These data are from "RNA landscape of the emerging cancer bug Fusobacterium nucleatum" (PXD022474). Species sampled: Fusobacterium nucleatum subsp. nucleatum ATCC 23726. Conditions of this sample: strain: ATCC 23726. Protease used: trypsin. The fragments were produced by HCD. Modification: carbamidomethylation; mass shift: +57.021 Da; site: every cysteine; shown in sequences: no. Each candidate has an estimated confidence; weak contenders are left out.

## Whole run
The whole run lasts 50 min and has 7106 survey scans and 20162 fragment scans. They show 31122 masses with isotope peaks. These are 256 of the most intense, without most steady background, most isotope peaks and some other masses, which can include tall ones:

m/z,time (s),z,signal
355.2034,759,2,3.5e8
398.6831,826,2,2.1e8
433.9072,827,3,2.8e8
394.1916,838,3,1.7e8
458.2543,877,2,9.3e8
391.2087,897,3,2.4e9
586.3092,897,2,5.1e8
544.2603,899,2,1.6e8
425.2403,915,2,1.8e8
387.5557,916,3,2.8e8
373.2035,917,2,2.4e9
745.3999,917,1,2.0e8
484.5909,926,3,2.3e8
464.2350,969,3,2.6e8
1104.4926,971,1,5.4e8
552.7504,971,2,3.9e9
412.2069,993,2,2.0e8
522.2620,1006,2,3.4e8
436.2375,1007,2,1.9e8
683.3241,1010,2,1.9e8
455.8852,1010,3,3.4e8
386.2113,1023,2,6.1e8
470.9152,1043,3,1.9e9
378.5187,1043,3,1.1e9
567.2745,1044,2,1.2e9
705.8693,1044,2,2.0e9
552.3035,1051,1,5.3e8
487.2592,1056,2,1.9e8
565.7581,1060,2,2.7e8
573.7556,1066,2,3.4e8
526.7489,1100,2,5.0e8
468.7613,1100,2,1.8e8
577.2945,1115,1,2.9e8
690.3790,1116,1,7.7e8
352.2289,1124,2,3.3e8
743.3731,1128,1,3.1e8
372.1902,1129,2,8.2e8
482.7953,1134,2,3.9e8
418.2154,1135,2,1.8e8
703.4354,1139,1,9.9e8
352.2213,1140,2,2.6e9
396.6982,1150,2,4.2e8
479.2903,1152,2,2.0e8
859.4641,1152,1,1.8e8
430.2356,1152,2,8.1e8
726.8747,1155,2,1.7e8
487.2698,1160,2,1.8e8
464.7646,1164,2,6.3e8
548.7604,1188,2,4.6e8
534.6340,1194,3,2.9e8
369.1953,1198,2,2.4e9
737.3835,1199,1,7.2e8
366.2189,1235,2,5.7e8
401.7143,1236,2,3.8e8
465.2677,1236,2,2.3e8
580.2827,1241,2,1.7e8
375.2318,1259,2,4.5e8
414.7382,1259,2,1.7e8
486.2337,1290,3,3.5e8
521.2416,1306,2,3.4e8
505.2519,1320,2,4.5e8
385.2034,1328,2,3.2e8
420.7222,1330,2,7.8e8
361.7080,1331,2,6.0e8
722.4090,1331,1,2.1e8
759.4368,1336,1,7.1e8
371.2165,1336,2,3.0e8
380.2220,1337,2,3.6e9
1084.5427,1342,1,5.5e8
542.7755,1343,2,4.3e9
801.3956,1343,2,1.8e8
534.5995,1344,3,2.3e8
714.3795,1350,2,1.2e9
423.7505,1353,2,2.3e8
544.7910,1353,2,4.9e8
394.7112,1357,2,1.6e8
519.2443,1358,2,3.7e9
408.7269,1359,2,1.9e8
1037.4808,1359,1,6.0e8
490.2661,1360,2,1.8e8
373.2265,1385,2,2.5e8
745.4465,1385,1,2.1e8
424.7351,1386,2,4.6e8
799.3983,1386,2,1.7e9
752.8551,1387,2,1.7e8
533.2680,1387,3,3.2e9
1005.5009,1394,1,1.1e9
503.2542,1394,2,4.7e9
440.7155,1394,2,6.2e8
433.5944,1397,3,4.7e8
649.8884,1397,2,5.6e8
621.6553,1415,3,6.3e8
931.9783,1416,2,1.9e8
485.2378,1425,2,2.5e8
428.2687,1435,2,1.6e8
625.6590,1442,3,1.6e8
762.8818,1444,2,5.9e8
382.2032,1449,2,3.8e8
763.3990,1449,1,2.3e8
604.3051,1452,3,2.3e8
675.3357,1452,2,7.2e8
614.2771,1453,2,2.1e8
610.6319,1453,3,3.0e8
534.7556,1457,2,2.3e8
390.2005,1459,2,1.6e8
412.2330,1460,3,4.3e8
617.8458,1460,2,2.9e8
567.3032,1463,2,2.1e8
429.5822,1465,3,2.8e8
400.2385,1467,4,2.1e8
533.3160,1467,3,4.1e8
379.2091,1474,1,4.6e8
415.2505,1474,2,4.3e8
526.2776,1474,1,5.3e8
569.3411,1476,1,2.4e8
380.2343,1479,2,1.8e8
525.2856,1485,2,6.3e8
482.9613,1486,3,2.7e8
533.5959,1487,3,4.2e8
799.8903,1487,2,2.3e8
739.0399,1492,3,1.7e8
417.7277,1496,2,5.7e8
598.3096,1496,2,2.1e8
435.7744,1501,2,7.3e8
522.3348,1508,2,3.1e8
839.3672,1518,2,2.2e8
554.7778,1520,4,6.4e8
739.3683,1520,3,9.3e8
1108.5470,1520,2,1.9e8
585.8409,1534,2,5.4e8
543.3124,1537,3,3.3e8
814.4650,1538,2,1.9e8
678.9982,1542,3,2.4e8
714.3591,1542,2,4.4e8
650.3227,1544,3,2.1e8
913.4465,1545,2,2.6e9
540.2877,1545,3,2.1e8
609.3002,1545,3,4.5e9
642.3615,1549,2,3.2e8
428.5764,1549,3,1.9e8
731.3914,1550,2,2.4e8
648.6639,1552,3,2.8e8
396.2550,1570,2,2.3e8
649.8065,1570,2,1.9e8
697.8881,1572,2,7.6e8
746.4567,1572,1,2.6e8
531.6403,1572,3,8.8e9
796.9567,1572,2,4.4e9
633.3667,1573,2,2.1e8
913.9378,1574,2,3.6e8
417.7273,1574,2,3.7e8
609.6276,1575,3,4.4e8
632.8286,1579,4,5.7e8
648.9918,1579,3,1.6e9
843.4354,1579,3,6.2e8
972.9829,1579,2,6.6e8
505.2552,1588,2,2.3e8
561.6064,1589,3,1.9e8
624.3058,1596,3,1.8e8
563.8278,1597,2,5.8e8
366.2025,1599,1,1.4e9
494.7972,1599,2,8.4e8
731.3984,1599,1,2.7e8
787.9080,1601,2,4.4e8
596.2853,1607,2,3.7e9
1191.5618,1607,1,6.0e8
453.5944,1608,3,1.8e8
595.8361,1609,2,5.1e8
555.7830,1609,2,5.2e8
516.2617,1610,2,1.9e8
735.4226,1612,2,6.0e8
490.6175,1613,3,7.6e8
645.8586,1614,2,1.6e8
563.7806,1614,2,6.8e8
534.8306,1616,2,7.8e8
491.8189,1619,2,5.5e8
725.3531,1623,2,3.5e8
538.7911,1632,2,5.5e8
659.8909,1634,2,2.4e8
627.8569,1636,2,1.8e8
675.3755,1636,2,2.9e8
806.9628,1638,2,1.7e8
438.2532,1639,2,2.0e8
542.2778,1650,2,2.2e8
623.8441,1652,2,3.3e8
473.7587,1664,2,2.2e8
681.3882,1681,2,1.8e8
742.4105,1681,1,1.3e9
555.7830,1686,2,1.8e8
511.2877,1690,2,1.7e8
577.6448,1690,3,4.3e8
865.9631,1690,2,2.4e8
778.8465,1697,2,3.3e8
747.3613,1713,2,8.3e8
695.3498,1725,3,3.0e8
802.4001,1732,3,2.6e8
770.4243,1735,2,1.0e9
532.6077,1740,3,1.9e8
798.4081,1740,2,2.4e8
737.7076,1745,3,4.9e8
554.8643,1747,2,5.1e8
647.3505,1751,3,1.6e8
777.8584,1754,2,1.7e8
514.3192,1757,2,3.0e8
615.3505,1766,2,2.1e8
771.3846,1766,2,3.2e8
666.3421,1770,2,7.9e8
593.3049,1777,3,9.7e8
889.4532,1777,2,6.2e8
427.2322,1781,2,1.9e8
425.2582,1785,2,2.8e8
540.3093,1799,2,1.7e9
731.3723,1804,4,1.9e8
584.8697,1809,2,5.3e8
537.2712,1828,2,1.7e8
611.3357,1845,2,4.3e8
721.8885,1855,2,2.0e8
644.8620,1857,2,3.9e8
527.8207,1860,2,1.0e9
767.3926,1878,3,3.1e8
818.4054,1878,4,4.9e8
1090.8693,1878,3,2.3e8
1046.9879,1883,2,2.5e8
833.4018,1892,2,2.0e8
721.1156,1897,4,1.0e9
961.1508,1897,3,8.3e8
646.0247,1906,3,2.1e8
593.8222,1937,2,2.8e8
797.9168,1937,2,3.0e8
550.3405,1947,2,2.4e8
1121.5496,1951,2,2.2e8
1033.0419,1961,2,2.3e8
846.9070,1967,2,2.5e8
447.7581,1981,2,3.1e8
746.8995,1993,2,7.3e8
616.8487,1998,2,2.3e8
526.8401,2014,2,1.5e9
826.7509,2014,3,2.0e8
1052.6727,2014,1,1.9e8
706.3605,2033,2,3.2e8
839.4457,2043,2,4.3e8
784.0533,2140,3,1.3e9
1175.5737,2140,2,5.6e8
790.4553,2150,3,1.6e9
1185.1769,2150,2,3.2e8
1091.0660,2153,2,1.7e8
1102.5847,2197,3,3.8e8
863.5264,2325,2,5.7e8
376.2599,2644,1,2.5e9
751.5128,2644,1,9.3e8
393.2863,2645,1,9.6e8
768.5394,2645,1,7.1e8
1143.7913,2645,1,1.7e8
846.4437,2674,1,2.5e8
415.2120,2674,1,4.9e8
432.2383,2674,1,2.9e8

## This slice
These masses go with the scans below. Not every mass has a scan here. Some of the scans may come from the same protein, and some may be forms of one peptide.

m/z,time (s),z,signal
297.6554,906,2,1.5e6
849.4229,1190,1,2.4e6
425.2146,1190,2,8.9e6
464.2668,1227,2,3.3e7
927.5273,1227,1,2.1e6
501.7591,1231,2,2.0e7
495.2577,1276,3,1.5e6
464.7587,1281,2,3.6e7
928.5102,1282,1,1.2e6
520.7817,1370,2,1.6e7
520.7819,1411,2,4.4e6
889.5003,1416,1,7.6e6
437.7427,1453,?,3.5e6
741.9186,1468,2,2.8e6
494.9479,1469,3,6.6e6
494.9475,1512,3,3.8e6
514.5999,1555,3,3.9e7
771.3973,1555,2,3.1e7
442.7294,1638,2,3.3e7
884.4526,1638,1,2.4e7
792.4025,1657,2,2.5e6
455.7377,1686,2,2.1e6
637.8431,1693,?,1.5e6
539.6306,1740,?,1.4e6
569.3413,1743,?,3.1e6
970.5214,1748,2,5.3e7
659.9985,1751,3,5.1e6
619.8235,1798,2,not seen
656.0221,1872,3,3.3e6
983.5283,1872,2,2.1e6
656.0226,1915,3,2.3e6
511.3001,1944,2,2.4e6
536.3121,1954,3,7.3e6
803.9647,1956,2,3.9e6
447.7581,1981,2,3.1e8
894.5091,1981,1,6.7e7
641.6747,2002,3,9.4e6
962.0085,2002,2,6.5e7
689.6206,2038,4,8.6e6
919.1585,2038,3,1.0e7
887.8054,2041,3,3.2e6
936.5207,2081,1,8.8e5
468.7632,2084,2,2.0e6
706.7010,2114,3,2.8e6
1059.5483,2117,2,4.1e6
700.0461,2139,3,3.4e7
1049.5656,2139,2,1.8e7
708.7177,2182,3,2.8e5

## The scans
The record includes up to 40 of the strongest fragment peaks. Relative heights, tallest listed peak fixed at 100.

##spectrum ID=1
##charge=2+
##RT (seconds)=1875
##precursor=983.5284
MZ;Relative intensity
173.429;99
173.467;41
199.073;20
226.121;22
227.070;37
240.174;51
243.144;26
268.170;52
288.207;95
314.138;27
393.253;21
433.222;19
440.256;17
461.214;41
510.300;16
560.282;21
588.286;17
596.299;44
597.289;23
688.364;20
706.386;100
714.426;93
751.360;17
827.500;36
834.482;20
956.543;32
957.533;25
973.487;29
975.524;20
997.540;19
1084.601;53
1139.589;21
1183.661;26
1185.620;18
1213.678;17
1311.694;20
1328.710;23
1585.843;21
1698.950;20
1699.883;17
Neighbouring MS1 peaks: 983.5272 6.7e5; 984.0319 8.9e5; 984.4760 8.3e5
Best hit: (+26.02)-QLLEQDEKELPITDLR (90%)
Peak assignments: y2 (288.207); y6 (714.426); y7 (827.500); y8 (956.543); y10 (1213.678); y11 (1328.710); y13 (1585.843); b2 (268.170); b4 (510.300); b9 (1139.589); y11-17 (1311.694); a2 (240.174)

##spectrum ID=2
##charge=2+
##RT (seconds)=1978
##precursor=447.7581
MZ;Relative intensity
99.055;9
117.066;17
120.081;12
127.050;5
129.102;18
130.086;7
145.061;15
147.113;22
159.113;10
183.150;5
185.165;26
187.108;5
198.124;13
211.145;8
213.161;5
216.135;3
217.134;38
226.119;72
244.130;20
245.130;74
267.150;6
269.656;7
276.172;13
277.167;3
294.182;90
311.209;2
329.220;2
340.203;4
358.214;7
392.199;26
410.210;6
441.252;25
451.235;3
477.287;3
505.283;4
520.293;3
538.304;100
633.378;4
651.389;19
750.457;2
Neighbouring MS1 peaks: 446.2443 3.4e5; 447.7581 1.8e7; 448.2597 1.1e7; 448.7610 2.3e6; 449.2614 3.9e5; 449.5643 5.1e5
Best hit: GSVIPFFK (99%)
Peak assignments: y1 (147.113); y2 (294.182); y3 (441.252); y4 (538.304); y4^2 (269.656); y5 (651.389); y6 (750.457); b2 (145.061); b3 (244.130); y1-18 (129.102); y1-17 (130.086); y2-18 (276.172); y4-18 (520.293); b2-18 (127.050); b3-18 (226.119); a2 (117.066); a3 (216.135); internal SV-28 (159.113); internal IP-28 (183.150); internal VI-28 (185.165); internal SV (187.108); internal IP (211.145); internal VI (213.161); internal PF-28 (217.134); internal PF (245.130); internal IPF (358.214); internal PFF (392.199); internal IPFF (505.283); imm. F (120.081)

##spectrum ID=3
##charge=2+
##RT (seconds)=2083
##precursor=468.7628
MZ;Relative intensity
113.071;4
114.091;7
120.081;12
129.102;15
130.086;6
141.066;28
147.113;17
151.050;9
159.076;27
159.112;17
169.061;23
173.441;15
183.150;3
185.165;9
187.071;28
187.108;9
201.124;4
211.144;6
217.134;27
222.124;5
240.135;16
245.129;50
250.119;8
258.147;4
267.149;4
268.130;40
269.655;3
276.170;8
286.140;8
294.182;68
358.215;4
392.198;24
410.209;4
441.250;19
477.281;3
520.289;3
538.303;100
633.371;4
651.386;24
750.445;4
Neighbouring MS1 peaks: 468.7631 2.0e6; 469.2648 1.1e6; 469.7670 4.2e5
Compared with scan 2, this peptide measures about 42.01 Da heavier. Recurring here: that scan's y1, y2, y3, y4, y4^2 and y5. Moved by the same mass: that scan's b2 to 187.071, b3 to 286.140.
Best hit: (+42.01)-GSVIPFFK (85%)
Peak assignments: y1 (147.113); y2 (294.182); y3 (441.250); y4 (538.303); y4^2 (269.655); y5 (651.386); b2 (187.071); b3 (286.140); y1-18 (129.102); y1-17 (130.086); y2-18 (276.170); y4-18 (520.289); b2-18 (169.061); b3-18 (268.130); a2 (159.076); a3 (258.147); internal SV-28 (159.112); internal IP-28 (183.150); internal SV (187.108); internal IP (211.144); internal PF-28 (217.134); internal PF (245.129); internal IPF (358.215); internal PFF (392.198); imm. F (120.081)

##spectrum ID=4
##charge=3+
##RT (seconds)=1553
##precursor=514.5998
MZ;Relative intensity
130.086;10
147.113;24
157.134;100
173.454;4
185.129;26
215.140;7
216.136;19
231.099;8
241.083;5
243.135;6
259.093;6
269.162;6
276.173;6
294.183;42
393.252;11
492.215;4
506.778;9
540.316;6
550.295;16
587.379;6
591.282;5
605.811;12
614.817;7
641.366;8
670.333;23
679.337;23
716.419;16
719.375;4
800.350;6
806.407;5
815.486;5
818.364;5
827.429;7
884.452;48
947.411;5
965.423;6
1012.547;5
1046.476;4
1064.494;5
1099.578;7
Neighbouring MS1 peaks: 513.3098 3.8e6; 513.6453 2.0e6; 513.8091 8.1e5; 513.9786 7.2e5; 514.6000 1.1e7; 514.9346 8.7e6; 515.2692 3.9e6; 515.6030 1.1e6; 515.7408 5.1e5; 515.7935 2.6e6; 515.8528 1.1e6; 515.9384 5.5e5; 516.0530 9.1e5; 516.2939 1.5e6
Best hit: ALEESKGGETFVFK (99%)
Peak assignments: y1 (147.113); y2 (294.183); y3 (393.252); y4 (540.316); y5 (641.366); y7 (827.429); y8 (884.452); y9 (1012.547); y9^2 (506.778); y10 (1099.578); y10^2 (550.295); y11^2 (614.817); y12^2 (679.337); b2 (185.129); y1-17 (130.086); y2-18 (276.173); y11-18^2 (605.811); y12-18^2 (670.333); a2 (157.134); internal LE-28 (215.140); internal SK (216.136); internal ET (231.099); internal EE-18 (241.083); internal LE (243.135); internal EE (259.093)

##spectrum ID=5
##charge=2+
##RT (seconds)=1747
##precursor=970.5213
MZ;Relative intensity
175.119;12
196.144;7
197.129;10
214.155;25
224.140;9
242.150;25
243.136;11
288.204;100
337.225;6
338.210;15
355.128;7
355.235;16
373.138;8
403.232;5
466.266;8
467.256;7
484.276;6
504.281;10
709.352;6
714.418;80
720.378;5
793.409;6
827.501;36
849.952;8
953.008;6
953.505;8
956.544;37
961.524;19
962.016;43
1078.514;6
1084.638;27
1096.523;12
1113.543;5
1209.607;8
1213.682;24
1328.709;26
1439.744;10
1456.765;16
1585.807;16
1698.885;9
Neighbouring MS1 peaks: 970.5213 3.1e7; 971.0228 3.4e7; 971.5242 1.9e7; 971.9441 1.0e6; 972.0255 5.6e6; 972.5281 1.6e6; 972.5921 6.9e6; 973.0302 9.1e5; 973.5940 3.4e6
Compared with scan 1, this peptide measures about 26.01 Da lighter. Recurring here: that scan's y2, y6, y7, y8, y10 and y11. Moved by the same mass: scan 1's b2 to 242.150, b4 to 484.276.
Best hit: QLLEQDEKELPITDLR (99%)
Peak assignments: y1 (175.119); y2 (288.204); y3 (403.232); y4 (504.281); y6 (714.418); y7 (827.501); y8 (956.544); y9 (1084.638); y10 (1213.682); y11 (1328.709); y12 (1456.765); y13 (1585.807); y13^2 (793.409); y14 (1698.885); y14^2 (849.952); b2 (242.150); b3 (355.235); b4 (484.276); b9 (1113.543); y12-17 (1439.744); y12-17^2 (720.378); b2-18 (224.140); b3-18 (337.225); b3-17 (338.210); b4-18 (466.266); b4-17 (467.256); b6-18 (709.352); b9-17 (1096.523); b10-17 (1209.607); a2 (214.155); precursor-18^2 (961.524); precursor-17^2 (962.016); internal LE (243.136); internal EQD-18 (355.128); internal EQD (373.138)

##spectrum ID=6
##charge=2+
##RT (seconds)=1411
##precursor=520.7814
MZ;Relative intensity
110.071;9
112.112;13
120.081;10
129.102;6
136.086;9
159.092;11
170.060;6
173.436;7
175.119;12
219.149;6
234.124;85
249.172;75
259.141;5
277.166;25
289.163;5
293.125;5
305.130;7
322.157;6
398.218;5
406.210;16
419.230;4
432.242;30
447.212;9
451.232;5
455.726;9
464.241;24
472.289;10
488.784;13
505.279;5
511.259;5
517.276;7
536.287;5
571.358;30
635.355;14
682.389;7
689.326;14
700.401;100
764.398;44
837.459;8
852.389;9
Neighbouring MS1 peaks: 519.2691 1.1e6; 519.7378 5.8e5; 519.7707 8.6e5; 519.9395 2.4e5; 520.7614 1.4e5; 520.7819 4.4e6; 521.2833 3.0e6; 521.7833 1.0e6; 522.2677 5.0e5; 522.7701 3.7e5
Best hit: (+26.02)-IHEVM(+15.99)ITR (85%)
Peak assignments: y1 (175.119); y4 (536.287); y5 (635.355); y6 (764.398); y7^2 (451.232); b2 (277.166); b3 (406.210); b4 (505.279); y2-17 (259.141); y4-64 (472.289); y5-64 (571.358); y6-64 (700.401); y7-64 (837.459); y7-64^2 (419.230); a1 (112.112); a2 (249.172); precursor-64^2 (488.784); imm. H (110.071)

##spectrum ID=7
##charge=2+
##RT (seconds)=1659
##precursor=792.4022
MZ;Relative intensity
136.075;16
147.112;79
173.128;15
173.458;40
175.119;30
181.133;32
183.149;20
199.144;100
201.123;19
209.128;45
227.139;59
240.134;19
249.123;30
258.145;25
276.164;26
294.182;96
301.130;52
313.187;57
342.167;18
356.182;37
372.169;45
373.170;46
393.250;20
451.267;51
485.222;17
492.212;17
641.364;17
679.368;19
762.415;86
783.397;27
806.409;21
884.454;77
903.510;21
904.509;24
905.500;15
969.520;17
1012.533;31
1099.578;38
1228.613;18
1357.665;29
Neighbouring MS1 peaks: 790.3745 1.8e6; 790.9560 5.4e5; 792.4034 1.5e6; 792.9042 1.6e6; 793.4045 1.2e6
Relative to scan 4, the neutral mass is about 42.01 Da heavier. The peaks in common include scan 4's y1, y2, y3, y5, y8, y9 and y10. Moved by the same mass: scan 4's b2 to 227.139.
Best hit: (+42.01)-ALEESKGGETFVFK (85%)
Peak assignments: y1 (147.112); y2 (294.182); y3 (393.250); y5 (641.364); y8 (884.454); y9 (1012.533); y10 (1099.578); y11 (1228.613); y12 (1357.665); b2 (227.139); b3 (356.182); b4 (485.222); b2-18 (209.128); a2 (199.144); precursor-18^2 (783.397); internal TF (249.123)

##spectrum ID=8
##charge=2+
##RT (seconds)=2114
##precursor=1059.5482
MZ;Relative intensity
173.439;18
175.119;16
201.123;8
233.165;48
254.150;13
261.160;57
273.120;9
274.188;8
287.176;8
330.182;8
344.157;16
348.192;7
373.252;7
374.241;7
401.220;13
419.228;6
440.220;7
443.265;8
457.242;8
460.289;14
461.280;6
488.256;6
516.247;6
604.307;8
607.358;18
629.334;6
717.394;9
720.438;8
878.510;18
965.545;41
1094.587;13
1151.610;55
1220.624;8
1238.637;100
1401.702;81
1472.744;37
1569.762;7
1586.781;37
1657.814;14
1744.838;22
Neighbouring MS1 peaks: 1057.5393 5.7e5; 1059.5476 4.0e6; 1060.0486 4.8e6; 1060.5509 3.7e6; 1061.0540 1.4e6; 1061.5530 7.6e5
Best hit: LFISANAYSGESGTIFSVVR (99%)
Peak assignments: y1 (175.119); y2 (274.188); y3 (373.252); y4 (460.289); y5 (607.358); y6 (720.438); y8 (878.510); y9 (965.545); y10 (1094.587); y11 (1151.610); y12 (1238.637); y13 (1401.702); y14 (1472.744); y15 (1586.781); y16 (1657.814); y17 (1744.838); b2 (261.160); b3 (374.241); b4 (461.280); b7 (717.394); y12-18 (1220.624); y15-17 (1569.762); b4-18 (443.265); b6-17 (629.334); a2 (233.165); internal IS (201.123); internal SAN (273.120); internal FIS-18 (330.182); internal SANA (344.157); internal FIS (348.192); internal FISA (419.228)

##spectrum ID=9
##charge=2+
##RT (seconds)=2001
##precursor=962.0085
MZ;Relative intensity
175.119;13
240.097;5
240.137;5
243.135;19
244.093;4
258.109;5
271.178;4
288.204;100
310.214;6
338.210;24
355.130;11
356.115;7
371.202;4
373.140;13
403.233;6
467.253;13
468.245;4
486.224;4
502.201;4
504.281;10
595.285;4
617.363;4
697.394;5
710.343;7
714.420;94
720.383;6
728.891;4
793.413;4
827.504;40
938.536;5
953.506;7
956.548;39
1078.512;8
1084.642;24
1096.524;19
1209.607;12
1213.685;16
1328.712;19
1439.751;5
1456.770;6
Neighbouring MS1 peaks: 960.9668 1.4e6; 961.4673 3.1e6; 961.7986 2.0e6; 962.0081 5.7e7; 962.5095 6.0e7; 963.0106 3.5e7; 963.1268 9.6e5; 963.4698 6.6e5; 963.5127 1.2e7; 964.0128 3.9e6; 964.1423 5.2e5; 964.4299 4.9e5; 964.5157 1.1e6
Against scan 5, the neutral mass is about 17.03 Da lighter. The peaks in common include scan 5's y6, y7, y8, y9, y10, y11, y12 and y13^2. Moved by the same mass: that scan's b3 to 338.210, b4 to 467.253, b9 to 1096.524.
Best hit: (-17.03)-QLLEQDEKELPITDLR (99%)
Peak assignments: y1 (175.119); y2 (288.204); y3 (403.233); y4 (504.281); y5 (617.363); y6 (714.420); y7 (827.504); y8 (956.548); y9 (1084.642); y10 (1213.685); y11 (1328.712); y12 (1456.770); y12^2 (728.891); y13^2 (793.413); b3 (338.210); b4 (467.253); b6 (710.343); b9 (1096.524); b10 (1209.607); y2-17 (271.178); y6-17 (697.394); y8-18 (938.536); y12-17 (1439.751); y12-17^2 (720.383); b9-18 (1078.512); a3 (310.214); precursor-17^2 (953.506); internal EQ-18 (240.097); internal LE (243.135); internal QD (244.093); internal EQ (258.109); internal EQD-18 (355.130); internal EQD (373.140); internal LEQD (486.224)

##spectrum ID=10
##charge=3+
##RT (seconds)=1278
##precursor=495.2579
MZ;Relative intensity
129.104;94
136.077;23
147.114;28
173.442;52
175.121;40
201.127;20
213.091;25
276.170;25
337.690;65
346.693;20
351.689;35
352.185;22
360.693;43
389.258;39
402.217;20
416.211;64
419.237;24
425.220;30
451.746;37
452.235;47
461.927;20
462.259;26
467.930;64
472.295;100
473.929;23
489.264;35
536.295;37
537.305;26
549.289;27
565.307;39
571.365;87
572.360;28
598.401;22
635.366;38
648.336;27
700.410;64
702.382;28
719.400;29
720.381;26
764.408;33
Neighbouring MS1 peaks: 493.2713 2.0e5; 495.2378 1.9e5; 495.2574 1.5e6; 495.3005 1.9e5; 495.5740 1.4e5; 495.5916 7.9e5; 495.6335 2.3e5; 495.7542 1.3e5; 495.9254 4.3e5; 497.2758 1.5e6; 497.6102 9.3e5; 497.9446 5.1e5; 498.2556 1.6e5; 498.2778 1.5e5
Compared with scan 6, the neutral mass is about 443.20 Da heavier. The peaks in common include scan 6's y1, y4, y5 and y6. Shifted by that mass: that scan's b2 to 720.381 (b6 here).
Best hit: (+26.02)-EGEKIHEVM(+15.99)ITR (85%)
Peak assignments: y1 (175.121); y2 (276.170); y3 (389.258); y4 (536.295); y5 (635.366); y6 (764.408); b2 (213.091); b6 (720.381); b6^2 (360.693); b7^2 (425.220); y4-64 (472.295); y5-64 (571.365); y6-64 (700.410); b5-18 (565.307); b6-18^2 (351.689); b6-17^2 (352.185); b7-18^2 (416.211); precursor-64^3 (473.929); precursor-18^3 (489.264)

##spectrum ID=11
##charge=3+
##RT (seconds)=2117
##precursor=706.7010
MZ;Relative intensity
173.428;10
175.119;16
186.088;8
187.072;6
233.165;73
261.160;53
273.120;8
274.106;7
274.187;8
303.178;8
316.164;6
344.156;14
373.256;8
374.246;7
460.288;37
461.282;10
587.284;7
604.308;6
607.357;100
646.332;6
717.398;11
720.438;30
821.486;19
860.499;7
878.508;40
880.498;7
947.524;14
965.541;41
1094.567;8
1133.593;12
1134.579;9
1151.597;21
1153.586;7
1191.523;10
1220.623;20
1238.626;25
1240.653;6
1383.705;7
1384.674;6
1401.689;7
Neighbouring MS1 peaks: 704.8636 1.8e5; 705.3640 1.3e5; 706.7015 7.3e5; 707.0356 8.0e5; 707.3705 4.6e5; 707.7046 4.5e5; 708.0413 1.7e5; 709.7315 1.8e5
The same neutral mass as scan 8, in a different charge state and at about the same time. Recurring here: scan 8's y4, y5, y6, y8, y9, y11, y12 and y13.
Best hit: LFISANAYSGESGTIFSVVR (99%)
Peak assignments: y1 (175.119); y2 (274.187); y3 (373.256); y4 (460.288); y5 (607.357); y6 (720.438); y7 (821.486); y8 (878.508); y9 (965.541); y11 (1151.597); y12 (1238.626); y13 (1401.689); b2 (261.160); b3 (374.246); b7 (717.398); y8-18 (860.499); y9-18 (947.524); y11-18 (1133.593); y11-17 (1134.579); y12-18 (1220.623); y13-17 (1384.674); a2 (233.165); internal AN (186.088); internal GE (187.072); internal SAN (273.120); internal SANA (344.156)

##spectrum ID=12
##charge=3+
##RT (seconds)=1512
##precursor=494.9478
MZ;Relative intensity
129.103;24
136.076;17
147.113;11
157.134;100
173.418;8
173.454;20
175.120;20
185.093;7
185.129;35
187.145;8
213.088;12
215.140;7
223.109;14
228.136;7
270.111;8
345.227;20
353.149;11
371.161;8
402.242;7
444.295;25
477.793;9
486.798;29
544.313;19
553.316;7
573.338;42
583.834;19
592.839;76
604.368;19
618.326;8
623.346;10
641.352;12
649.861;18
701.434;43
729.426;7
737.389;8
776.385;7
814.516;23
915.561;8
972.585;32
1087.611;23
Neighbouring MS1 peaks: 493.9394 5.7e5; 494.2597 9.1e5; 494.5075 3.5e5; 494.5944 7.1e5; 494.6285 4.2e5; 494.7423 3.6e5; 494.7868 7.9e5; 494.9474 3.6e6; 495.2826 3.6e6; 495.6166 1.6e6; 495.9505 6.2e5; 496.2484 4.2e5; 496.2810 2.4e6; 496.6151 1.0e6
Best hit: ALNPN(+0.98)GTIKEVGIR (99%)
Peak assignments: y1 (175.120); y3 (345.227); y4 (444.295); y5 (573.338); y6 (701.434); y7 (814.516); y8 (915.561); y9 (972.585); y9^2 (486.798); y10 (1087.611); y10^2 (544.313); y11^2 (592.839); y12^2 (649.861); b2 (185.129); y9-18^2 (477.793); y11-18^2 (583.834); y12-17^2 (641.352); a2 (157.134); internal PN(+0.98)-28 (185.093); internal TI-28 (187.145); internal PN(+0.98) (213.088); internal TI (215.140); internal LN (228.136); internal PN(+0.98)G (270.111); internal PN(+0.98)GT (371.161)

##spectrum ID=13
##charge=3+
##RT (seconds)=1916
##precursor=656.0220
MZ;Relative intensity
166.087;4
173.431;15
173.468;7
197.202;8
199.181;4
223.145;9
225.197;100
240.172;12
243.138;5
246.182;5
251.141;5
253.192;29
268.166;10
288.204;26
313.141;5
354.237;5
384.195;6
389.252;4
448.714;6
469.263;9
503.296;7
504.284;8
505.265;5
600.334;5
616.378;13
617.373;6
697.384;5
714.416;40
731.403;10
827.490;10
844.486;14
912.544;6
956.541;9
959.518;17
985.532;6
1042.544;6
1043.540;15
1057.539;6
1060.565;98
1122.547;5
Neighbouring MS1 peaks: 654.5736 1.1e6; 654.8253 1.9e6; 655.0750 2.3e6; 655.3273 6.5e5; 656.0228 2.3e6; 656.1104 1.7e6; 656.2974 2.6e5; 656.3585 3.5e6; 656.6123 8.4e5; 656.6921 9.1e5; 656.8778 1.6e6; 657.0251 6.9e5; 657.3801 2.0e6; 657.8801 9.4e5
Best hit: (+26.02)-QLLEQDEKELPITDLR (35%)
Peak assignments: y2 (288.204); y4 (504.284); y5 (617.373); y6 (714.416); y7 (827.490); y8 (956.541); b2 (268.166); y5-17 (600.334); y6-17 (697.384); b2-17 (251.141); b9-17 (1122.547); a2 (240.172)

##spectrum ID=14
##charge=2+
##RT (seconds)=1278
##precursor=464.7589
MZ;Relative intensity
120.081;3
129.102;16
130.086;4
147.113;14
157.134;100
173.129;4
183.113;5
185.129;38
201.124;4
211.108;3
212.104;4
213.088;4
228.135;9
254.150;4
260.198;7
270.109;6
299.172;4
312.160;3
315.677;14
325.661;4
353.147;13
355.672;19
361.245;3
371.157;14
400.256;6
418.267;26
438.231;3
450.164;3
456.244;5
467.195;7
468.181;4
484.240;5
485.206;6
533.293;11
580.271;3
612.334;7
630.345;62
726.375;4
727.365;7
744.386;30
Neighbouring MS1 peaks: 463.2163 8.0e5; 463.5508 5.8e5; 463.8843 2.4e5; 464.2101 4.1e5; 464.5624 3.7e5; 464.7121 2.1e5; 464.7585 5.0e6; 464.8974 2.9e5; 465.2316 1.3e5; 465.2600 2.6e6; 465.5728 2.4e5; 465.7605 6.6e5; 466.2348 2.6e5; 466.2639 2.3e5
Compared with scan 12, this peptide measures about 554.32 Da lighter. The peaks in common include scan 12's b2. Moved by the same mass: scan 12's y6 to 147.113 (y1 here), y7 to 260.198 (y2 here), y8 to 361.245 (y3 here), y9 to 418.267 (y4 here), y10 to 533.293 (y5 here).
Best hit: ALNPN(+0.98)GTIK (99%)
Peak assignments: y1 (147.113); y2 (260.198); y3 (361.245); y4 (418.267); y5 (533.293); y6 (630.345); y6^2 (315.677); y7 (744.386); b2 (185.129); b3 (299.172); y1-18 (129.102); y1-17 (130.086); y4-18 (400.256); y4-17^2 (201.124); y6-18 (612.334); y7-18 (726.375); y7-17 (727.365); a2 (157.134); precursor-17^2 (456.244); internal NP (212.104); internal PN(+0.98) (213.088); internal LN (228.135); internal PN(+0.98)G (270.109); internal PN(+0.98)GT (371.157); internal PN(+0.98)GTI (484.240)

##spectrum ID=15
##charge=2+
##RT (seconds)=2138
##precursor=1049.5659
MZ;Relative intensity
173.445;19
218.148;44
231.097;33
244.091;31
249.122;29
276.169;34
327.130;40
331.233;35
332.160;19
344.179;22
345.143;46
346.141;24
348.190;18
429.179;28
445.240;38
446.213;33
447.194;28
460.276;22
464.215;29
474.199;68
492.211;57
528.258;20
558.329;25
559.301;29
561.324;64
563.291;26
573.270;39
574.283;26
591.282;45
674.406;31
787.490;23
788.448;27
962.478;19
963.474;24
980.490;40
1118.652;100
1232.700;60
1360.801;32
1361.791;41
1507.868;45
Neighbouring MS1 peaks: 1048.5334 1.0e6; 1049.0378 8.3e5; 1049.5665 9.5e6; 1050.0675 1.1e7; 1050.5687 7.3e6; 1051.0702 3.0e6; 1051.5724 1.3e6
Best hit: GGETFVFKNPSFLITELAK (99%)
Peak assignments: y2 (218.148); y3 (331.233); y4 (460.276); y5 (561.324); y6 (674.406); y7 (787.490); y10 (1118.652); y11 (1232.700); y12 (1360.801); y13 (1507.868); b3 (244.091); b4 (345.143); b5 (492.211); b6 (591.282); b9 (980.490); b4-18 (327.130); b5-18 (474.199); b6-18 (573.270); b9-18 (962.478); b9-17 (963.474); b11-17^2 (574.283); a5 (464.215); internal ET (231.097); internal PSF (332.160); internal PSFLI (558.329)

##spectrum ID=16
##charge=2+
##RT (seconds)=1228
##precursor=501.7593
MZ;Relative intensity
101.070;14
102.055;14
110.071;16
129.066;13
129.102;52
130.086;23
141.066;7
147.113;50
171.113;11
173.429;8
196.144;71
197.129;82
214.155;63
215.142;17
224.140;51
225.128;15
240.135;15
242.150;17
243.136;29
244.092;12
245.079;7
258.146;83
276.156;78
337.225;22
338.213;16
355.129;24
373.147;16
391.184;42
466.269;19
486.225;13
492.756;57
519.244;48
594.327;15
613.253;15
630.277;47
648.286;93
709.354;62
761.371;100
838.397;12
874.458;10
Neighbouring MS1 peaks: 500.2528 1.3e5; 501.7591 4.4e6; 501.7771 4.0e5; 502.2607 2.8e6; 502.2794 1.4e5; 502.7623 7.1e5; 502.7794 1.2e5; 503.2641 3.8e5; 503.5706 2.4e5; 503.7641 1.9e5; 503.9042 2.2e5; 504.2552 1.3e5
Compared with scan 5, this peptide measures about 937.52 Da lighter. Recurring here: scan 5's b2. Moved by the same mass: scan 5's y9 to 147.113 (y1 here), y10 to 276.156 (y2 here), y11 to 391.184 (y3 here), y12 to 519.244 (y4 here), y13 to 648.286 (y5 here).
Best hit: QLLEQDEK (99%)
Peak assignments: y1 (147.113); y2 (276.156); y3 (391.184); y4 (519.244); y5 (648.286); y6 (761.371); y7 (874.458); b2 (242.150); y1-18 (129.102); y1-17 (130.086); y2-18 (258.146); y5-18 (630.277); b2-18 (224.140); b2-17 (225.128); b3-18 (337.225); b3-17 (338.213); b4-18 (466.269); b5-18 (594.327); b6-18 (709.354); b7-18 (838.397); a1 (101.070); a2 (214.155); precursor-18^2 (492.756); internal LE-28 (215.142); internal LE (243.136); internal QD (244.092); internal DE (245.079); internal LEQD (486.225); imm. E (102.055)

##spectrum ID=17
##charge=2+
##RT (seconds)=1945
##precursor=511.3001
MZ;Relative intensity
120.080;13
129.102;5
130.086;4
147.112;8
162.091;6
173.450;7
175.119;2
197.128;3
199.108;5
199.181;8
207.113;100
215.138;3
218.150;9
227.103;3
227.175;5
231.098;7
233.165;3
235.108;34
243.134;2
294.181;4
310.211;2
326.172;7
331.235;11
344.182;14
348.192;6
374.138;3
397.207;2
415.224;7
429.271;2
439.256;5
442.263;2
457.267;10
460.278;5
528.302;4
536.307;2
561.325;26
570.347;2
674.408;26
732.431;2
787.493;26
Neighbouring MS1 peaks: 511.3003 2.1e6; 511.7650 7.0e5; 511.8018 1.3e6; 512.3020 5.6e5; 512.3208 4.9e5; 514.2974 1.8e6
Relative to scan 15, this peptide measures about 1076.53 Da lighter. Shared peaks include that scan's y2, y3, y4, y5, y6 and y7.
Best hit: SFLITELAK (99%)
Peak assignments: y1 (147.112); y2 (218.150); y3 (331.235); y4 (460.278); y5 (561.325); y6 (674.408); y7 (787.493); b2 (235.108); b3 (348.192); y1-18 (129.102); y1-17 (130.086); y4-18 (442.263); a2 (207.113); internal IT-18 (197.128); internal LI-28 (199.181); internal IT (215.138); internal LI (227.175); internal TE (231.098); internal EL (243.134); internal ITE-18 (326.172); internal ITE (344.182); internal LITE (457.267); imm. F (120.080)

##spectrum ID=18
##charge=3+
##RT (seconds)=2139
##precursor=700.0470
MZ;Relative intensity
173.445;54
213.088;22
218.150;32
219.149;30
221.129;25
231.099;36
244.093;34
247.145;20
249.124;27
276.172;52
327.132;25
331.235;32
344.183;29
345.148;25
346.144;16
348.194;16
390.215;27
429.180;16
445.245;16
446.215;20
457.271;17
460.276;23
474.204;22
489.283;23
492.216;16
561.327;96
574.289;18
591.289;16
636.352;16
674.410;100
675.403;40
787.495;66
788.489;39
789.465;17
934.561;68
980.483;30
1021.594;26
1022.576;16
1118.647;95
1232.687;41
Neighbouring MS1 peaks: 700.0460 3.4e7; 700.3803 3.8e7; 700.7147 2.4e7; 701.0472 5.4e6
The same neutral mass as scan 15, at another charge and at about the same time. Shared peaks include scan 15's y2, y3, y4, y5, y6, y7, y10 and y11.
Best hit: GGETFVFKNPSFLITELAK (99%)
Peak assignments: y2 (218.150); y3 (331.235); y4 (460.276); y5 (561.327); y6 (674.410); y7 (787.495); y8 (934.561); y9 (1021.594); y10 (1118.647); y11 (1232.687); b3 (244.093); b9 (980.483); b4-18 (327.132); b5-18 (474.204); internal ET-18 (213.088); internal FV-28 (219.149); internal TF-28 (221.129); internal ET (231.099); internal FV (247.145); internal TF (249.124); internal FK (276.172); internal ITE (344.183); internal TFV (348.194); internal FKN (390.215); internal PSFL (445.245); internal VFKN (489.283)

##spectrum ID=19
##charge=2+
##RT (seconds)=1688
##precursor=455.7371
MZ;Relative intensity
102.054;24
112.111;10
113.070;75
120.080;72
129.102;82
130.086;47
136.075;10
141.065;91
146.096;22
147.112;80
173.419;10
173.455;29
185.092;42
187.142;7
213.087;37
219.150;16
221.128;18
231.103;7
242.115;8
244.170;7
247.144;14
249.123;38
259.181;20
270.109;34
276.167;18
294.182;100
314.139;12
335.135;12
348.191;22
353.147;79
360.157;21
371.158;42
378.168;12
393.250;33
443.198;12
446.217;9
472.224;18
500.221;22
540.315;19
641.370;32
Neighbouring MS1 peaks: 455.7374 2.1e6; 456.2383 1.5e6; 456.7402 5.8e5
Compared with scan 4, the neutral mass is about 631.32 Da lighter. Shared peaks include that scan's y1, y2, y3, y4 and y5.
Best hit: (+26.02)-GGETFVFK (90%)
Peak assignments: y1 (147.112); y2 (294.182); y3 (393.250); y4 (540.315); y5 (641.370); b2 (141.065); b3 (270.109); b4 (371.158); y1-18 (129.102); y1-17 (130.086); b4-18 (353.147); b5-18 (500.221); a2 (113.070); a3 (242.115); internal FV-28 (219.150); internal TF-28 (221.128); internal FV (247.144); internal TF (249.123); internal TFV (348.191); internal ETF-18 (360.157); internal ETF (378.168); imm. E (102.054); imm. F (120.080)

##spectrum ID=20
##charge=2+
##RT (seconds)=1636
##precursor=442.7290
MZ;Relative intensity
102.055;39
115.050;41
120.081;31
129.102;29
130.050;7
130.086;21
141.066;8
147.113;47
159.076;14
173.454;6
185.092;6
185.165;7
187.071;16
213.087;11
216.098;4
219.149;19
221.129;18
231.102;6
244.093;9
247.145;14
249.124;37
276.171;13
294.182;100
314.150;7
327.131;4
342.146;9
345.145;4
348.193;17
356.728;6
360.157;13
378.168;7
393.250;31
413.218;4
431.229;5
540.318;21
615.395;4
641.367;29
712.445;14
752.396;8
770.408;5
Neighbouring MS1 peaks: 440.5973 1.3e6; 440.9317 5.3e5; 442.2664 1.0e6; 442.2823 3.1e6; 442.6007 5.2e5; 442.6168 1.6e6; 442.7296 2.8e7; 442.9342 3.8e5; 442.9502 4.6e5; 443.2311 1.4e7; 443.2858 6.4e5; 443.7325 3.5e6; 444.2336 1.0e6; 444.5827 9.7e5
Compared with scan 19, this peptide measures about 26.02 Da lighter. Shared peaks include scan 19's y1, y2, y3, y4 and y5. Shifted by that mass: scan 19's b2 to 115.050, b3 to 244.093, b4 to 345.145.
Best hit: GGETFVFK (99%)
Peak assignments: y1 (147.113); y2 (294.182); y3 (393.250); y4 (540.318); y5 (641.367); y6 (770.408); b2 (115.050); b3 (244.093); b4 (345.145); y1-18 (129.102); y1-17 (130.086); y2-18 (276.171); y6-18 (752.396); b4-18 (327.131); a3 (216.098); internal GE-28 (159.076); internal GE (187.071); internal FV-28 (219.149); internal TF-28 (221.129); internal FV (247.145); internal TF (249.124); internal TFV (348.193); internal ETF-18 (360.157); internal ETF (378.168); imm. E (102.055); imm. F (120.081)

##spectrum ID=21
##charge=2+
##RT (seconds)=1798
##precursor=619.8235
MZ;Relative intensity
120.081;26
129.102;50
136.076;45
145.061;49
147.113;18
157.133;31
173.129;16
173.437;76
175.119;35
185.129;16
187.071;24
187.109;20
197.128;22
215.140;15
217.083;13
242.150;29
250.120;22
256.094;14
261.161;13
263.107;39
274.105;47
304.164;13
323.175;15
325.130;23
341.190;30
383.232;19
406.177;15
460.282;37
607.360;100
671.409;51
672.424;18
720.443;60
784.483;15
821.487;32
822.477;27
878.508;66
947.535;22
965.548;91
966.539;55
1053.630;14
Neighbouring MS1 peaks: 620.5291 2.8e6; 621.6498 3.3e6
Compared with scan 11, the neutral mass is about 879.45 Da lighter. Shared peaks include scan 11's y1, y4, y5, y6, y7, y8 and y9.
Best hit: SGESGTIFSVVR (99%)
Peak assignments: y1 (175.119); y4 (460.282); y5 (607.360); y6 (720.443); y7 (821.487); y8 (878.508); y9 (965.548); b2 (145.061); b3 (274.105); y9-18 (947.535); b3-18 (256.094); internal GE (187.071); internal SV (187.109); internal TI-18 (197.128); internal TI (215.140); internal ES (217.083); internal IF (261.161); imm. F (120.081)

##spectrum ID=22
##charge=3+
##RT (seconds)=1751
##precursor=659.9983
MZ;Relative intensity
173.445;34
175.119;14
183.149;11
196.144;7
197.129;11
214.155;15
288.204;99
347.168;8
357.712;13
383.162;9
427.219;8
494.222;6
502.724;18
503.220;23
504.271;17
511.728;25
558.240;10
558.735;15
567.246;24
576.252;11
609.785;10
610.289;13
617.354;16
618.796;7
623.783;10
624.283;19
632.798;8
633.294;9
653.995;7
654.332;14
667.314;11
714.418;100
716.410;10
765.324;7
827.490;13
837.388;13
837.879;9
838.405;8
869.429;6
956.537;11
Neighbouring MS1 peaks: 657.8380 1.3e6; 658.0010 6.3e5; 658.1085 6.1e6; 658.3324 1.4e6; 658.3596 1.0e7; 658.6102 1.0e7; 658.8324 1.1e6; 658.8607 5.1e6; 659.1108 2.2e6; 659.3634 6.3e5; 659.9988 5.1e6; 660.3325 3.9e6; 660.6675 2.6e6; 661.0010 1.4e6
Relative to scan 5, the neutral mass is about 37.95 Da heavier. The peaks in common include scan 5's y1, y2, y4, y6, y7 and y8.
Best hit: QLLEQDEKELPITDLR with a calcium ion in place of two protons (+37.947 Da) (unlocalised) (90%)
Peak assignments: y1 (175.119); y2 (288.204); y4 (504.271); y5 (617.354); y6 (714.418); y6^2 (357.712); y7 (827.490); y8 (956.537); b6 (765.324); b8^2 (511.728); b9^2 (576.252); b10^2 (632.798); b8-18^2 (502.724); b8-17^2 (503.220); b9-18^2 (567.246); b10-18^2 (623.783); b10-17^2 (624.283); b14-17^2 (837.388); a2 (214.155); precursor-18^3 (653.995); precursor-17^3 (654.332); internal PITD (427.219); b10^2 iso1 (633.294)

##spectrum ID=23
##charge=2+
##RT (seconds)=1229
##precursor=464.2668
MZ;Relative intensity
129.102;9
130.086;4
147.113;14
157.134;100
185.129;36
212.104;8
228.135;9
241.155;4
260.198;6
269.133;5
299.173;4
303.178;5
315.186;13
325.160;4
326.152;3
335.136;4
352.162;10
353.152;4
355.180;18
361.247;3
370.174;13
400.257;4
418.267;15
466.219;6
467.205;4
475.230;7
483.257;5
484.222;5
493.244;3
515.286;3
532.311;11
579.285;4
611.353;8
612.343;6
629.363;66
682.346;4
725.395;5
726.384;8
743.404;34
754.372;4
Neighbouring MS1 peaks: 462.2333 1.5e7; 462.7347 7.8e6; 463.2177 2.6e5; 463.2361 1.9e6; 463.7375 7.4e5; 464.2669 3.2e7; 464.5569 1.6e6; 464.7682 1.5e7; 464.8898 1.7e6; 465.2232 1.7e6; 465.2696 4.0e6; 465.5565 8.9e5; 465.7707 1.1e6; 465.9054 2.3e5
Compared with scan 14, this peptide measures about 0.98 Da lighter. Recurring here: that scan's b2, b3, y1, y2, y3 and y4. Shifted by that mass, divided by the ion's charge: that scan's y5 to 532.311, y6 to 629.363, y6^2 to 315.186, y7 to 743.404.
Best hit: ALNPNGTIK (99%)
Peak assignments: y1 (147.113); y2 (260.198); y3 (361.247); y4 (418.267); y5 (532.311); y6 (629.363); y6^2 (315.186); y7 (743.404); b2 (185.129); b3 (299.173); y1-18 (129.102); y1-17 (130.086); y4-18 (400.257); y5-17 (515.286); y6-18 (611.353); y6-17 (612.343); y7-18 (725.395); y7-17 (726.384); b5-17 (493.244); a2 (157.134); internal NP (212.104); internal LN (228.135); internal PNGT (370.174); internal PNGTI (483.257)

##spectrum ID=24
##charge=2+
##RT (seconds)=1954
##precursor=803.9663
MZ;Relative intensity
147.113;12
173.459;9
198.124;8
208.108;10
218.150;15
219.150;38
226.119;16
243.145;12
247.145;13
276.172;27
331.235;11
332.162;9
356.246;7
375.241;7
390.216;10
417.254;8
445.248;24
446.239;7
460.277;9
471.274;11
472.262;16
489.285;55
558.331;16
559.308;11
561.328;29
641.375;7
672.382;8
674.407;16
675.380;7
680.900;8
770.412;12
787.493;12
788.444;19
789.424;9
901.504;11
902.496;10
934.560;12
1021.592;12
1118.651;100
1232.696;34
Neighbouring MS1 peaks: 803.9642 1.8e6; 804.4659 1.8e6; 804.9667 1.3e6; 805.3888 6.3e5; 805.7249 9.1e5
Compared with scan 15, this peptide measures about 491.20 Da lighter. The peaks in common include scan 15's y2, y3, y4, y5, y6, y7, y10 and y11. Shifted by that mass: that scan's b9 to 489.285 (b4 here).
Best hit: VFKNPSFLITELAK (99%)
Peak assignments: y1 (147.113); y2 (218.150); y3 (331.235); y4 (460.277); y5 (561.328); y6 (674.407); y7 (787.493); y8 (934.560); y9 (1021.592); y10 (1118.651); y11 (1232.696); y12^2 (680.900); b2 (247.145); b3 (375.241); b4 (489.285); y12-17^2 (672.382); b4-18 (471.274); b4-17 (472.262); a2 (219.150); internal KN (243.145); internal FK (276.172); internal PSF (332.162); internal FKN (390.216); internal PSFL (445.248); internal PSFLI (558.331)

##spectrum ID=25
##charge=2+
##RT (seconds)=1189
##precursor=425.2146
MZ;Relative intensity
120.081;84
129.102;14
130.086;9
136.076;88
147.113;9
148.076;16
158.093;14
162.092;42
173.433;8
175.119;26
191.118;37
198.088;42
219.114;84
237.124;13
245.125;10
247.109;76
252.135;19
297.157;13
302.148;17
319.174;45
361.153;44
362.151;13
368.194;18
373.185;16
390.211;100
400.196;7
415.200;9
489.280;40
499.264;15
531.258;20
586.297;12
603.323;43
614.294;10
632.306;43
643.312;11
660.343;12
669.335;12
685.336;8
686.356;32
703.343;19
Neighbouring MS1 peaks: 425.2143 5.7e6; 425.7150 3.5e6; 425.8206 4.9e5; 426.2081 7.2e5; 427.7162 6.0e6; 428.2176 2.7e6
Best hit: (+26.02)-YGNVAGSR (85%)
Peak assignments: y1 (175.119); y3 (319.174); y4 (390.211); y5 (489.280); y6 (603.323); y7 (660.343); b2 (247.109); b3 (361.153); b5 (531.258); y1-17 (158.093); y2-17 (245.125); y3-17 (302.148); y4-17 (373.185); y6-17 (586.297); y7-17 (643.312); a1 (162.092); a2 (219.114); imm. Y (136.076)

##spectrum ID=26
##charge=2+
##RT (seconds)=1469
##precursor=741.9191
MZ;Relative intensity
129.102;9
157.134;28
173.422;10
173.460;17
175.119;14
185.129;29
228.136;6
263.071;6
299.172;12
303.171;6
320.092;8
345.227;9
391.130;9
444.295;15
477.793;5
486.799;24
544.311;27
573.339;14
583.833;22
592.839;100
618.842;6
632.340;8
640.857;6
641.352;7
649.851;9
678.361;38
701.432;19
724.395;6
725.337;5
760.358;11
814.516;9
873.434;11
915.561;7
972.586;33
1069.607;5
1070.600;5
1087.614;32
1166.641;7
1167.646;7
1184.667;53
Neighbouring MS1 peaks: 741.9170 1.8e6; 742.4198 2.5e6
The same neutral mass as scan 12, at another charge. Recurring here: scan 12's y6, y7, y8, y9, y9^2, y10, y10^2 and y11^2.
Best hit: ALNPN(+0.98)GTIKEVGIR (99%)
Peak assignments: y1 (175.119); y3 (345.227); y4 (444.295); y5 (573.339); y6 (701.432); y7 (814.516); y8 (915.561); y9 (972.586); y9^2 (486.799); y10 (1087.614); y10^2 (544.311); y11 (1184.667); y11^2 (592.839); b2 (185.129); b3 (299.172); y9-18^2 (477.793); y10-18 (1069.607); y11-17 (1167.646); y11-18^2 (583.833); y12-18^2 (640.857); y12-17^2 (641.352); a2 (157.134); internal LN (228.136)

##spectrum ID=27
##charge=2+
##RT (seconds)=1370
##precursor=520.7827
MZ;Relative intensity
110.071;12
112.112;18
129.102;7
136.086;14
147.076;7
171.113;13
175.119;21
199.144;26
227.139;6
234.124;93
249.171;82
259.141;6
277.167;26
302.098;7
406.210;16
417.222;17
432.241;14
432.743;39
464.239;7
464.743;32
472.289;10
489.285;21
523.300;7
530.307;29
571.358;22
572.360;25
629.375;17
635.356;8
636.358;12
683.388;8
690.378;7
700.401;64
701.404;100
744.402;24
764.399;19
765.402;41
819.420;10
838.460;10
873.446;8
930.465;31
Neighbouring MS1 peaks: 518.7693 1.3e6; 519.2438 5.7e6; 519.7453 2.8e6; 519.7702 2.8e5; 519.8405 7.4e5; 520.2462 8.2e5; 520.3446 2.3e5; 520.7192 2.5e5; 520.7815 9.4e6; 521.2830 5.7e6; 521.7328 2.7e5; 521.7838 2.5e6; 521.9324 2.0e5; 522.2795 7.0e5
The same precursor as scan 6. The peaks in common include that scan's b2, b3, y1, y5 and y6.
Best hit: (+26.02)-IHEVM(+15.99)ITR (65%)
Peak assignments: y1 (175.119); y5 (635.356); y6 (764.399); b2 (277.167); b3 (406.210); b6 (765.402); y2-17 (259.141); y4-64 (472.289); y5-64 (571.358); y6-64 (700.401); b6-64 (701.404); a1 (112.112); a2 (249.171); imm. H (110.071)

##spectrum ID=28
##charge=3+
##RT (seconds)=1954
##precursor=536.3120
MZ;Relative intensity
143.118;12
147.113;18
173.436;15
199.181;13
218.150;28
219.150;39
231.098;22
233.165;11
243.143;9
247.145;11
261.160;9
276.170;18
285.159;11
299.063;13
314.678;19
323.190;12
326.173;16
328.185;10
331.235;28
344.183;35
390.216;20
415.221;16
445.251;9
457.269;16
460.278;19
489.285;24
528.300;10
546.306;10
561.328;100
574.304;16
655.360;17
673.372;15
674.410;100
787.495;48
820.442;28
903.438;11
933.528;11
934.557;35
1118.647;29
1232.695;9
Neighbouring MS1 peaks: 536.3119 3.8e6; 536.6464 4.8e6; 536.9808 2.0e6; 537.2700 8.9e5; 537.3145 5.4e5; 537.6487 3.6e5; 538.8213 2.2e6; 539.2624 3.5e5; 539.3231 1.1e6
The same neutral mass as scan 24, in a different charge state and at about the same time. Shared peaks include that scan's y3, y4, y5, y6, y7, y8, y10 and y11.
Best hit: VFKNPSFLITELAK (99%)
Peak assignments: y1 (147.113); y2 (218.150); y3 (331.235); y4 (460.278); y5 (561.328); y6 (674.410); y7 (787.495); y8 (934.557); y10 (1118.647); y11 (1232.695); b2 (247.145); b4 (489.285); b6 (673.372); b7 (820.442); b8 (933.528); b5-17^2 (285.159); b6-18 (655.360); b6-18^2 (328.185); a2 (219.150); internal TE (231.098); internal FL-28 (233.165); internal FL (261.160); internal FK (276.170); internal ITE-18 (326.173); internal ITE (344.183); internal FKN (390.216); internal TELA (415.221); internal LITE (457.269)

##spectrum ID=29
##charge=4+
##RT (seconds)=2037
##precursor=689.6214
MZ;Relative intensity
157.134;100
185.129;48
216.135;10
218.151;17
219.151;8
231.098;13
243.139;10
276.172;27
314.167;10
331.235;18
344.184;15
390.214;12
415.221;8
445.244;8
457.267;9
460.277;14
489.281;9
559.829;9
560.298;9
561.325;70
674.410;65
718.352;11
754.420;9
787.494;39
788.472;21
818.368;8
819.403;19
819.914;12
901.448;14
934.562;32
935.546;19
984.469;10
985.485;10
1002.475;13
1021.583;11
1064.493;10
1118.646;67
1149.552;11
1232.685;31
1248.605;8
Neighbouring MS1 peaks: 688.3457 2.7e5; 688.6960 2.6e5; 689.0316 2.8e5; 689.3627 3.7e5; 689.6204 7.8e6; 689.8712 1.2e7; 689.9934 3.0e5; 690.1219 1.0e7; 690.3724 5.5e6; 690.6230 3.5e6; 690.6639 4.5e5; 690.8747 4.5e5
Compared with scan 18, this peptide measures about 657.34 Da heavier. Recurring here: that scan's y4, y5, y6, y7, y8, y9, y10 and y11.
Best hit: ALEESKGGETFVFKNPSFLITELAK (99%)
Peak assignments: y2 (218.151); y3 (331.235); y4 (460.277); y5 (561.325); y6 (674.410); y7 (787.494); y8 (934.562); y9 (1021.583); y10 (1118.646); y10^2 (559.829); y11 (1232.685); b2 (185.129); b3 (314.167); b10 (1002.475); b11 (1149.552); b12 (1248.605); b15^2 (819.403); b10-18 (984.469); a2 (157.134); internal SK (216.135); internal ET (231.098); internal FK (276.172); internal ITE (344.184); internal FKN (390.214); internal TELA (415.221); internal PSFL (445.244); internal LITE (457.267); internal VFKN (489.281)

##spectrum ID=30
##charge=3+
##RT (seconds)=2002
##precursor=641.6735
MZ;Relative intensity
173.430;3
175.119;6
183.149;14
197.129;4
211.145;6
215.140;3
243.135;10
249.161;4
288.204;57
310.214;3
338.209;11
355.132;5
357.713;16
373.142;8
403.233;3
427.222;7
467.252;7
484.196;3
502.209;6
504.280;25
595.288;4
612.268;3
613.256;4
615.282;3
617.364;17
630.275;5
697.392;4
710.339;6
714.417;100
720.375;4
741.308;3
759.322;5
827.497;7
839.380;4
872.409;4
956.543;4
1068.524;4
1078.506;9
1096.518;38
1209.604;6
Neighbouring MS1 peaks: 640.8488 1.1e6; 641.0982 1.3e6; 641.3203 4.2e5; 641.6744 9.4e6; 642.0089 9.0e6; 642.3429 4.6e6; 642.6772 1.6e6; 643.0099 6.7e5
Same neutral mass as scan 9, at another charge and at about the same time. The peaks in common include that scan's y1, y2, y3, y4, y5, y6, y7 and y8.
Best hit: (-17.03)-QLLEQDEKELPITDLR (99%)
Peak assignments: y1 (175.119); y2 (288.204); y3 (403.233); y4 (504.280); y5 (617.364); y6 (714.417); y6^2 (357.713); y7 (827.497); y8 (956.543); b3 (338.209); b4 (467.252); b6 (710.339); b7 (839.380); b9 (1096.518); b10 (1209.604); y6-17 (697.392); y12-17^2 (720.375); b9-18 (1078.506); a2 (197.129); a3 (310.214); a9 (1068.524); internal LP-28 (183.149); internal LP (211.145); internal IT (215.140); internal LE (243.135); internal PITD (427.222)

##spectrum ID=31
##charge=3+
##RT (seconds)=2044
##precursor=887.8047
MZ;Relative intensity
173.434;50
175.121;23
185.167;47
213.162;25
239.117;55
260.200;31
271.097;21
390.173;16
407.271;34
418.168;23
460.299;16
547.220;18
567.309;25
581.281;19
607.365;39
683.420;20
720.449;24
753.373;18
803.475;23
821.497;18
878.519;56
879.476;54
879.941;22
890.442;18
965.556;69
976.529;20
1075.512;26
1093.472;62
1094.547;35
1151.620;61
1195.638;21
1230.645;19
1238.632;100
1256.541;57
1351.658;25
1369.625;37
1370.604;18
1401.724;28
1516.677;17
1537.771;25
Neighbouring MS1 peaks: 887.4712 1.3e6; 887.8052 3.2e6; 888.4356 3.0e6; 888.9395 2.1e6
Best hit: LVSDKLFISANAYSGESGTIFSVVR isolated at M+1 (90%)
Peak assignments: y1 (175.121); y5 (607.365); y6 (720.449); y7 (821.497); y8 (878.519); y9 (965.556); y11 (1151.620); y13 (1401.724); b2 (213.162); b7 (803.475); y11-18^2 (567.309); a2 (185.167)

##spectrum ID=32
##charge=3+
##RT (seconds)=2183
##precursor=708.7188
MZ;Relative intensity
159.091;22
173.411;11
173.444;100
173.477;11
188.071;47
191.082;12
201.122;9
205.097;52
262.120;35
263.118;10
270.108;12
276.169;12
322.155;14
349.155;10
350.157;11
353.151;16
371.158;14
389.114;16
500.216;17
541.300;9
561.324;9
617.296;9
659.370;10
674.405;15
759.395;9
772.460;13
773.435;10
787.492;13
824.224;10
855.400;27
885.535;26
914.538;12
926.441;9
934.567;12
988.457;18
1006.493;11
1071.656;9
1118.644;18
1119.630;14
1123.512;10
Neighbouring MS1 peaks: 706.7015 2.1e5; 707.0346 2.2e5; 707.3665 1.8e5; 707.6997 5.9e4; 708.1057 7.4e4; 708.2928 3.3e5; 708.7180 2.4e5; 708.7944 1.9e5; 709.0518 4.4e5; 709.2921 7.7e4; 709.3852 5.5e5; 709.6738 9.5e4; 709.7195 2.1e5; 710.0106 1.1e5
Best hit: (+26.02)-GGETFVFKNPSFLITELAK (40%)
Peak assignments: y5 (561.324); y6 (674.405); y7 (787.492); y8 (934.567); y10 (1118.644); b3 (270.108); b4 (371.158); b6 (617.296); b9 (1006.493); y2-17 (201.122); b4-18 (353.151); b5-18 (500.216)

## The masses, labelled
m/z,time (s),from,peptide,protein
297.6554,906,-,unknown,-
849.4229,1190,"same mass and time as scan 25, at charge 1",(+26.02)-YGNVAGSR,pseB
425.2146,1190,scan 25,(+26.02)-YGNVAGSR,pseB
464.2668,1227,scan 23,ALNPNGTIK,pseB
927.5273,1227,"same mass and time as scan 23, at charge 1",ALNPNGTIK,pseB
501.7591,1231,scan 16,QLLEQDEK,pseB
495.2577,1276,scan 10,(+26.02)-EGEKIHEVM(+15.99)ITR,pseB
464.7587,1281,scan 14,ALNPN(+0.98)GTIK,pseB
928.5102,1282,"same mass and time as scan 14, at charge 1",ALNPN(+0.98)GTIK,pseB
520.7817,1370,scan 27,(+26.02)-IHEVM(+15.99)ITR (uncertain),"pseB, if the peptide is right"
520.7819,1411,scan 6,(+26.02)-IHEVM(+15.99)ITR,pseB
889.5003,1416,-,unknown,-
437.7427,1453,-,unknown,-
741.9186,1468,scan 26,ALNPN(+0.98)GTIKEVGIR,pseB
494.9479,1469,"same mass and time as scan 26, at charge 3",ALNPN(+0.98)GTIKEVGIR,pseB
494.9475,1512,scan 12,ALNPN(+0.98)GTIKEVGIR,pseB
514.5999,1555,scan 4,ALEESKGGETFVFK,pseB
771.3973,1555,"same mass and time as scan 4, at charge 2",ALEESKGGETFVFK,pseB
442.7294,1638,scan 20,GGETFVFK,pseB
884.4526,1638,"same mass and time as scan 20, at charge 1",GGETFVFK,pseB
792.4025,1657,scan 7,(+42.01)-ALEESKGGETFVFK,pseB
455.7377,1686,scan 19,(+26.02)-GGETFVFK,pseB
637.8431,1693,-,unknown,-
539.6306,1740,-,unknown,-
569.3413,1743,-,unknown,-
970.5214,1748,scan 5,QLLEQDEKELPITDLR,pseB
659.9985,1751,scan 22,"QLLEQDEKELPITDLR, carrying a calcium ion in place of two protons (+37.947 Da) at an undetermined site",pseB
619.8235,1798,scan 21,SGESGTIFSVVR,pseB
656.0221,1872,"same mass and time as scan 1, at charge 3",(+26.02)-QLLEQDEKELPITDLR,pseB
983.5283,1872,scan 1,(+26.02)-QLLEQDEKELPITDLR,pseB
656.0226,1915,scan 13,(+26.02)-QLLEQDEKELPITDLR (only a guess),"pseB, if the peptide is right"
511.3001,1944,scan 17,SFLITELAK,pseB
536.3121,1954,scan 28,VFKNPSFLITELAK,pseB
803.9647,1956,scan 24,VFKNPSFLITELAK,pseB
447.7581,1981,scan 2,GSVIPFFK,pseB
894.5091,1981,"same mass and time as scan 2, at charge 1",GSVIPFFK,pseB
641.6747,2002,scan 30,(-17.03)-QLLEQDEKELPITDLR,pseB
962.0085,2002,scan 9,(-17.03)-QLLEQDEKELPITDLR,pseB
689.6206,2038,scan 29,ALEESKGGETFVFKNPSFLITELAK,pseB
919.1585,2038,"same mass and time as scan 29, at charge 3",ALEESKGGETFVFKNPSFLITELAK,pseB
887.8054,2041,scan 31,LVSDKLFISANAYSGESGTIFSVVR isolated at M+1,pseB
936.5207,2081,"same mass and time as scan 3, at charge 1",(+42.01)-GSVIPFFK,pseB
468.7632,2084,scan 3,(+42.01)-GSVIPFFK,pseB
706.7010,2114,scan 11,LFISANAYSGESGTIFSVVR,pseB
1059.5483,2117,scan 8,LFISANAYSGESGTIFSVVR,pseB
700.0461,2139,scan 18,GGETFVFKNPSFLITELAK,pseB
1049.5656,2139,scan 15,GGETFVFKNPSFLITELAK,pseB
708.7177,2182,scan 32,(+26.02)-GGETFVFKNPSFLITELAK (only a guess),"pseB, if the peptide is right"

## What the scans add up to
- Scans 1, 2, 3, 4, 5, 6, 7, 8, 9, 10, 11, 12, 14, 15, 16, 17, 18, 19, 20, 21, 22, 23, 24, 25, 26, 28, 29, 30 and 31: 17 peptides of UDP-N-acetylglucosamine 4,6-dehydratase (pseB, D5RFG3). These scans cover residues 147-203 and 221-271 of its 336 residues. Scans 13, 27 and 32 may belong here too.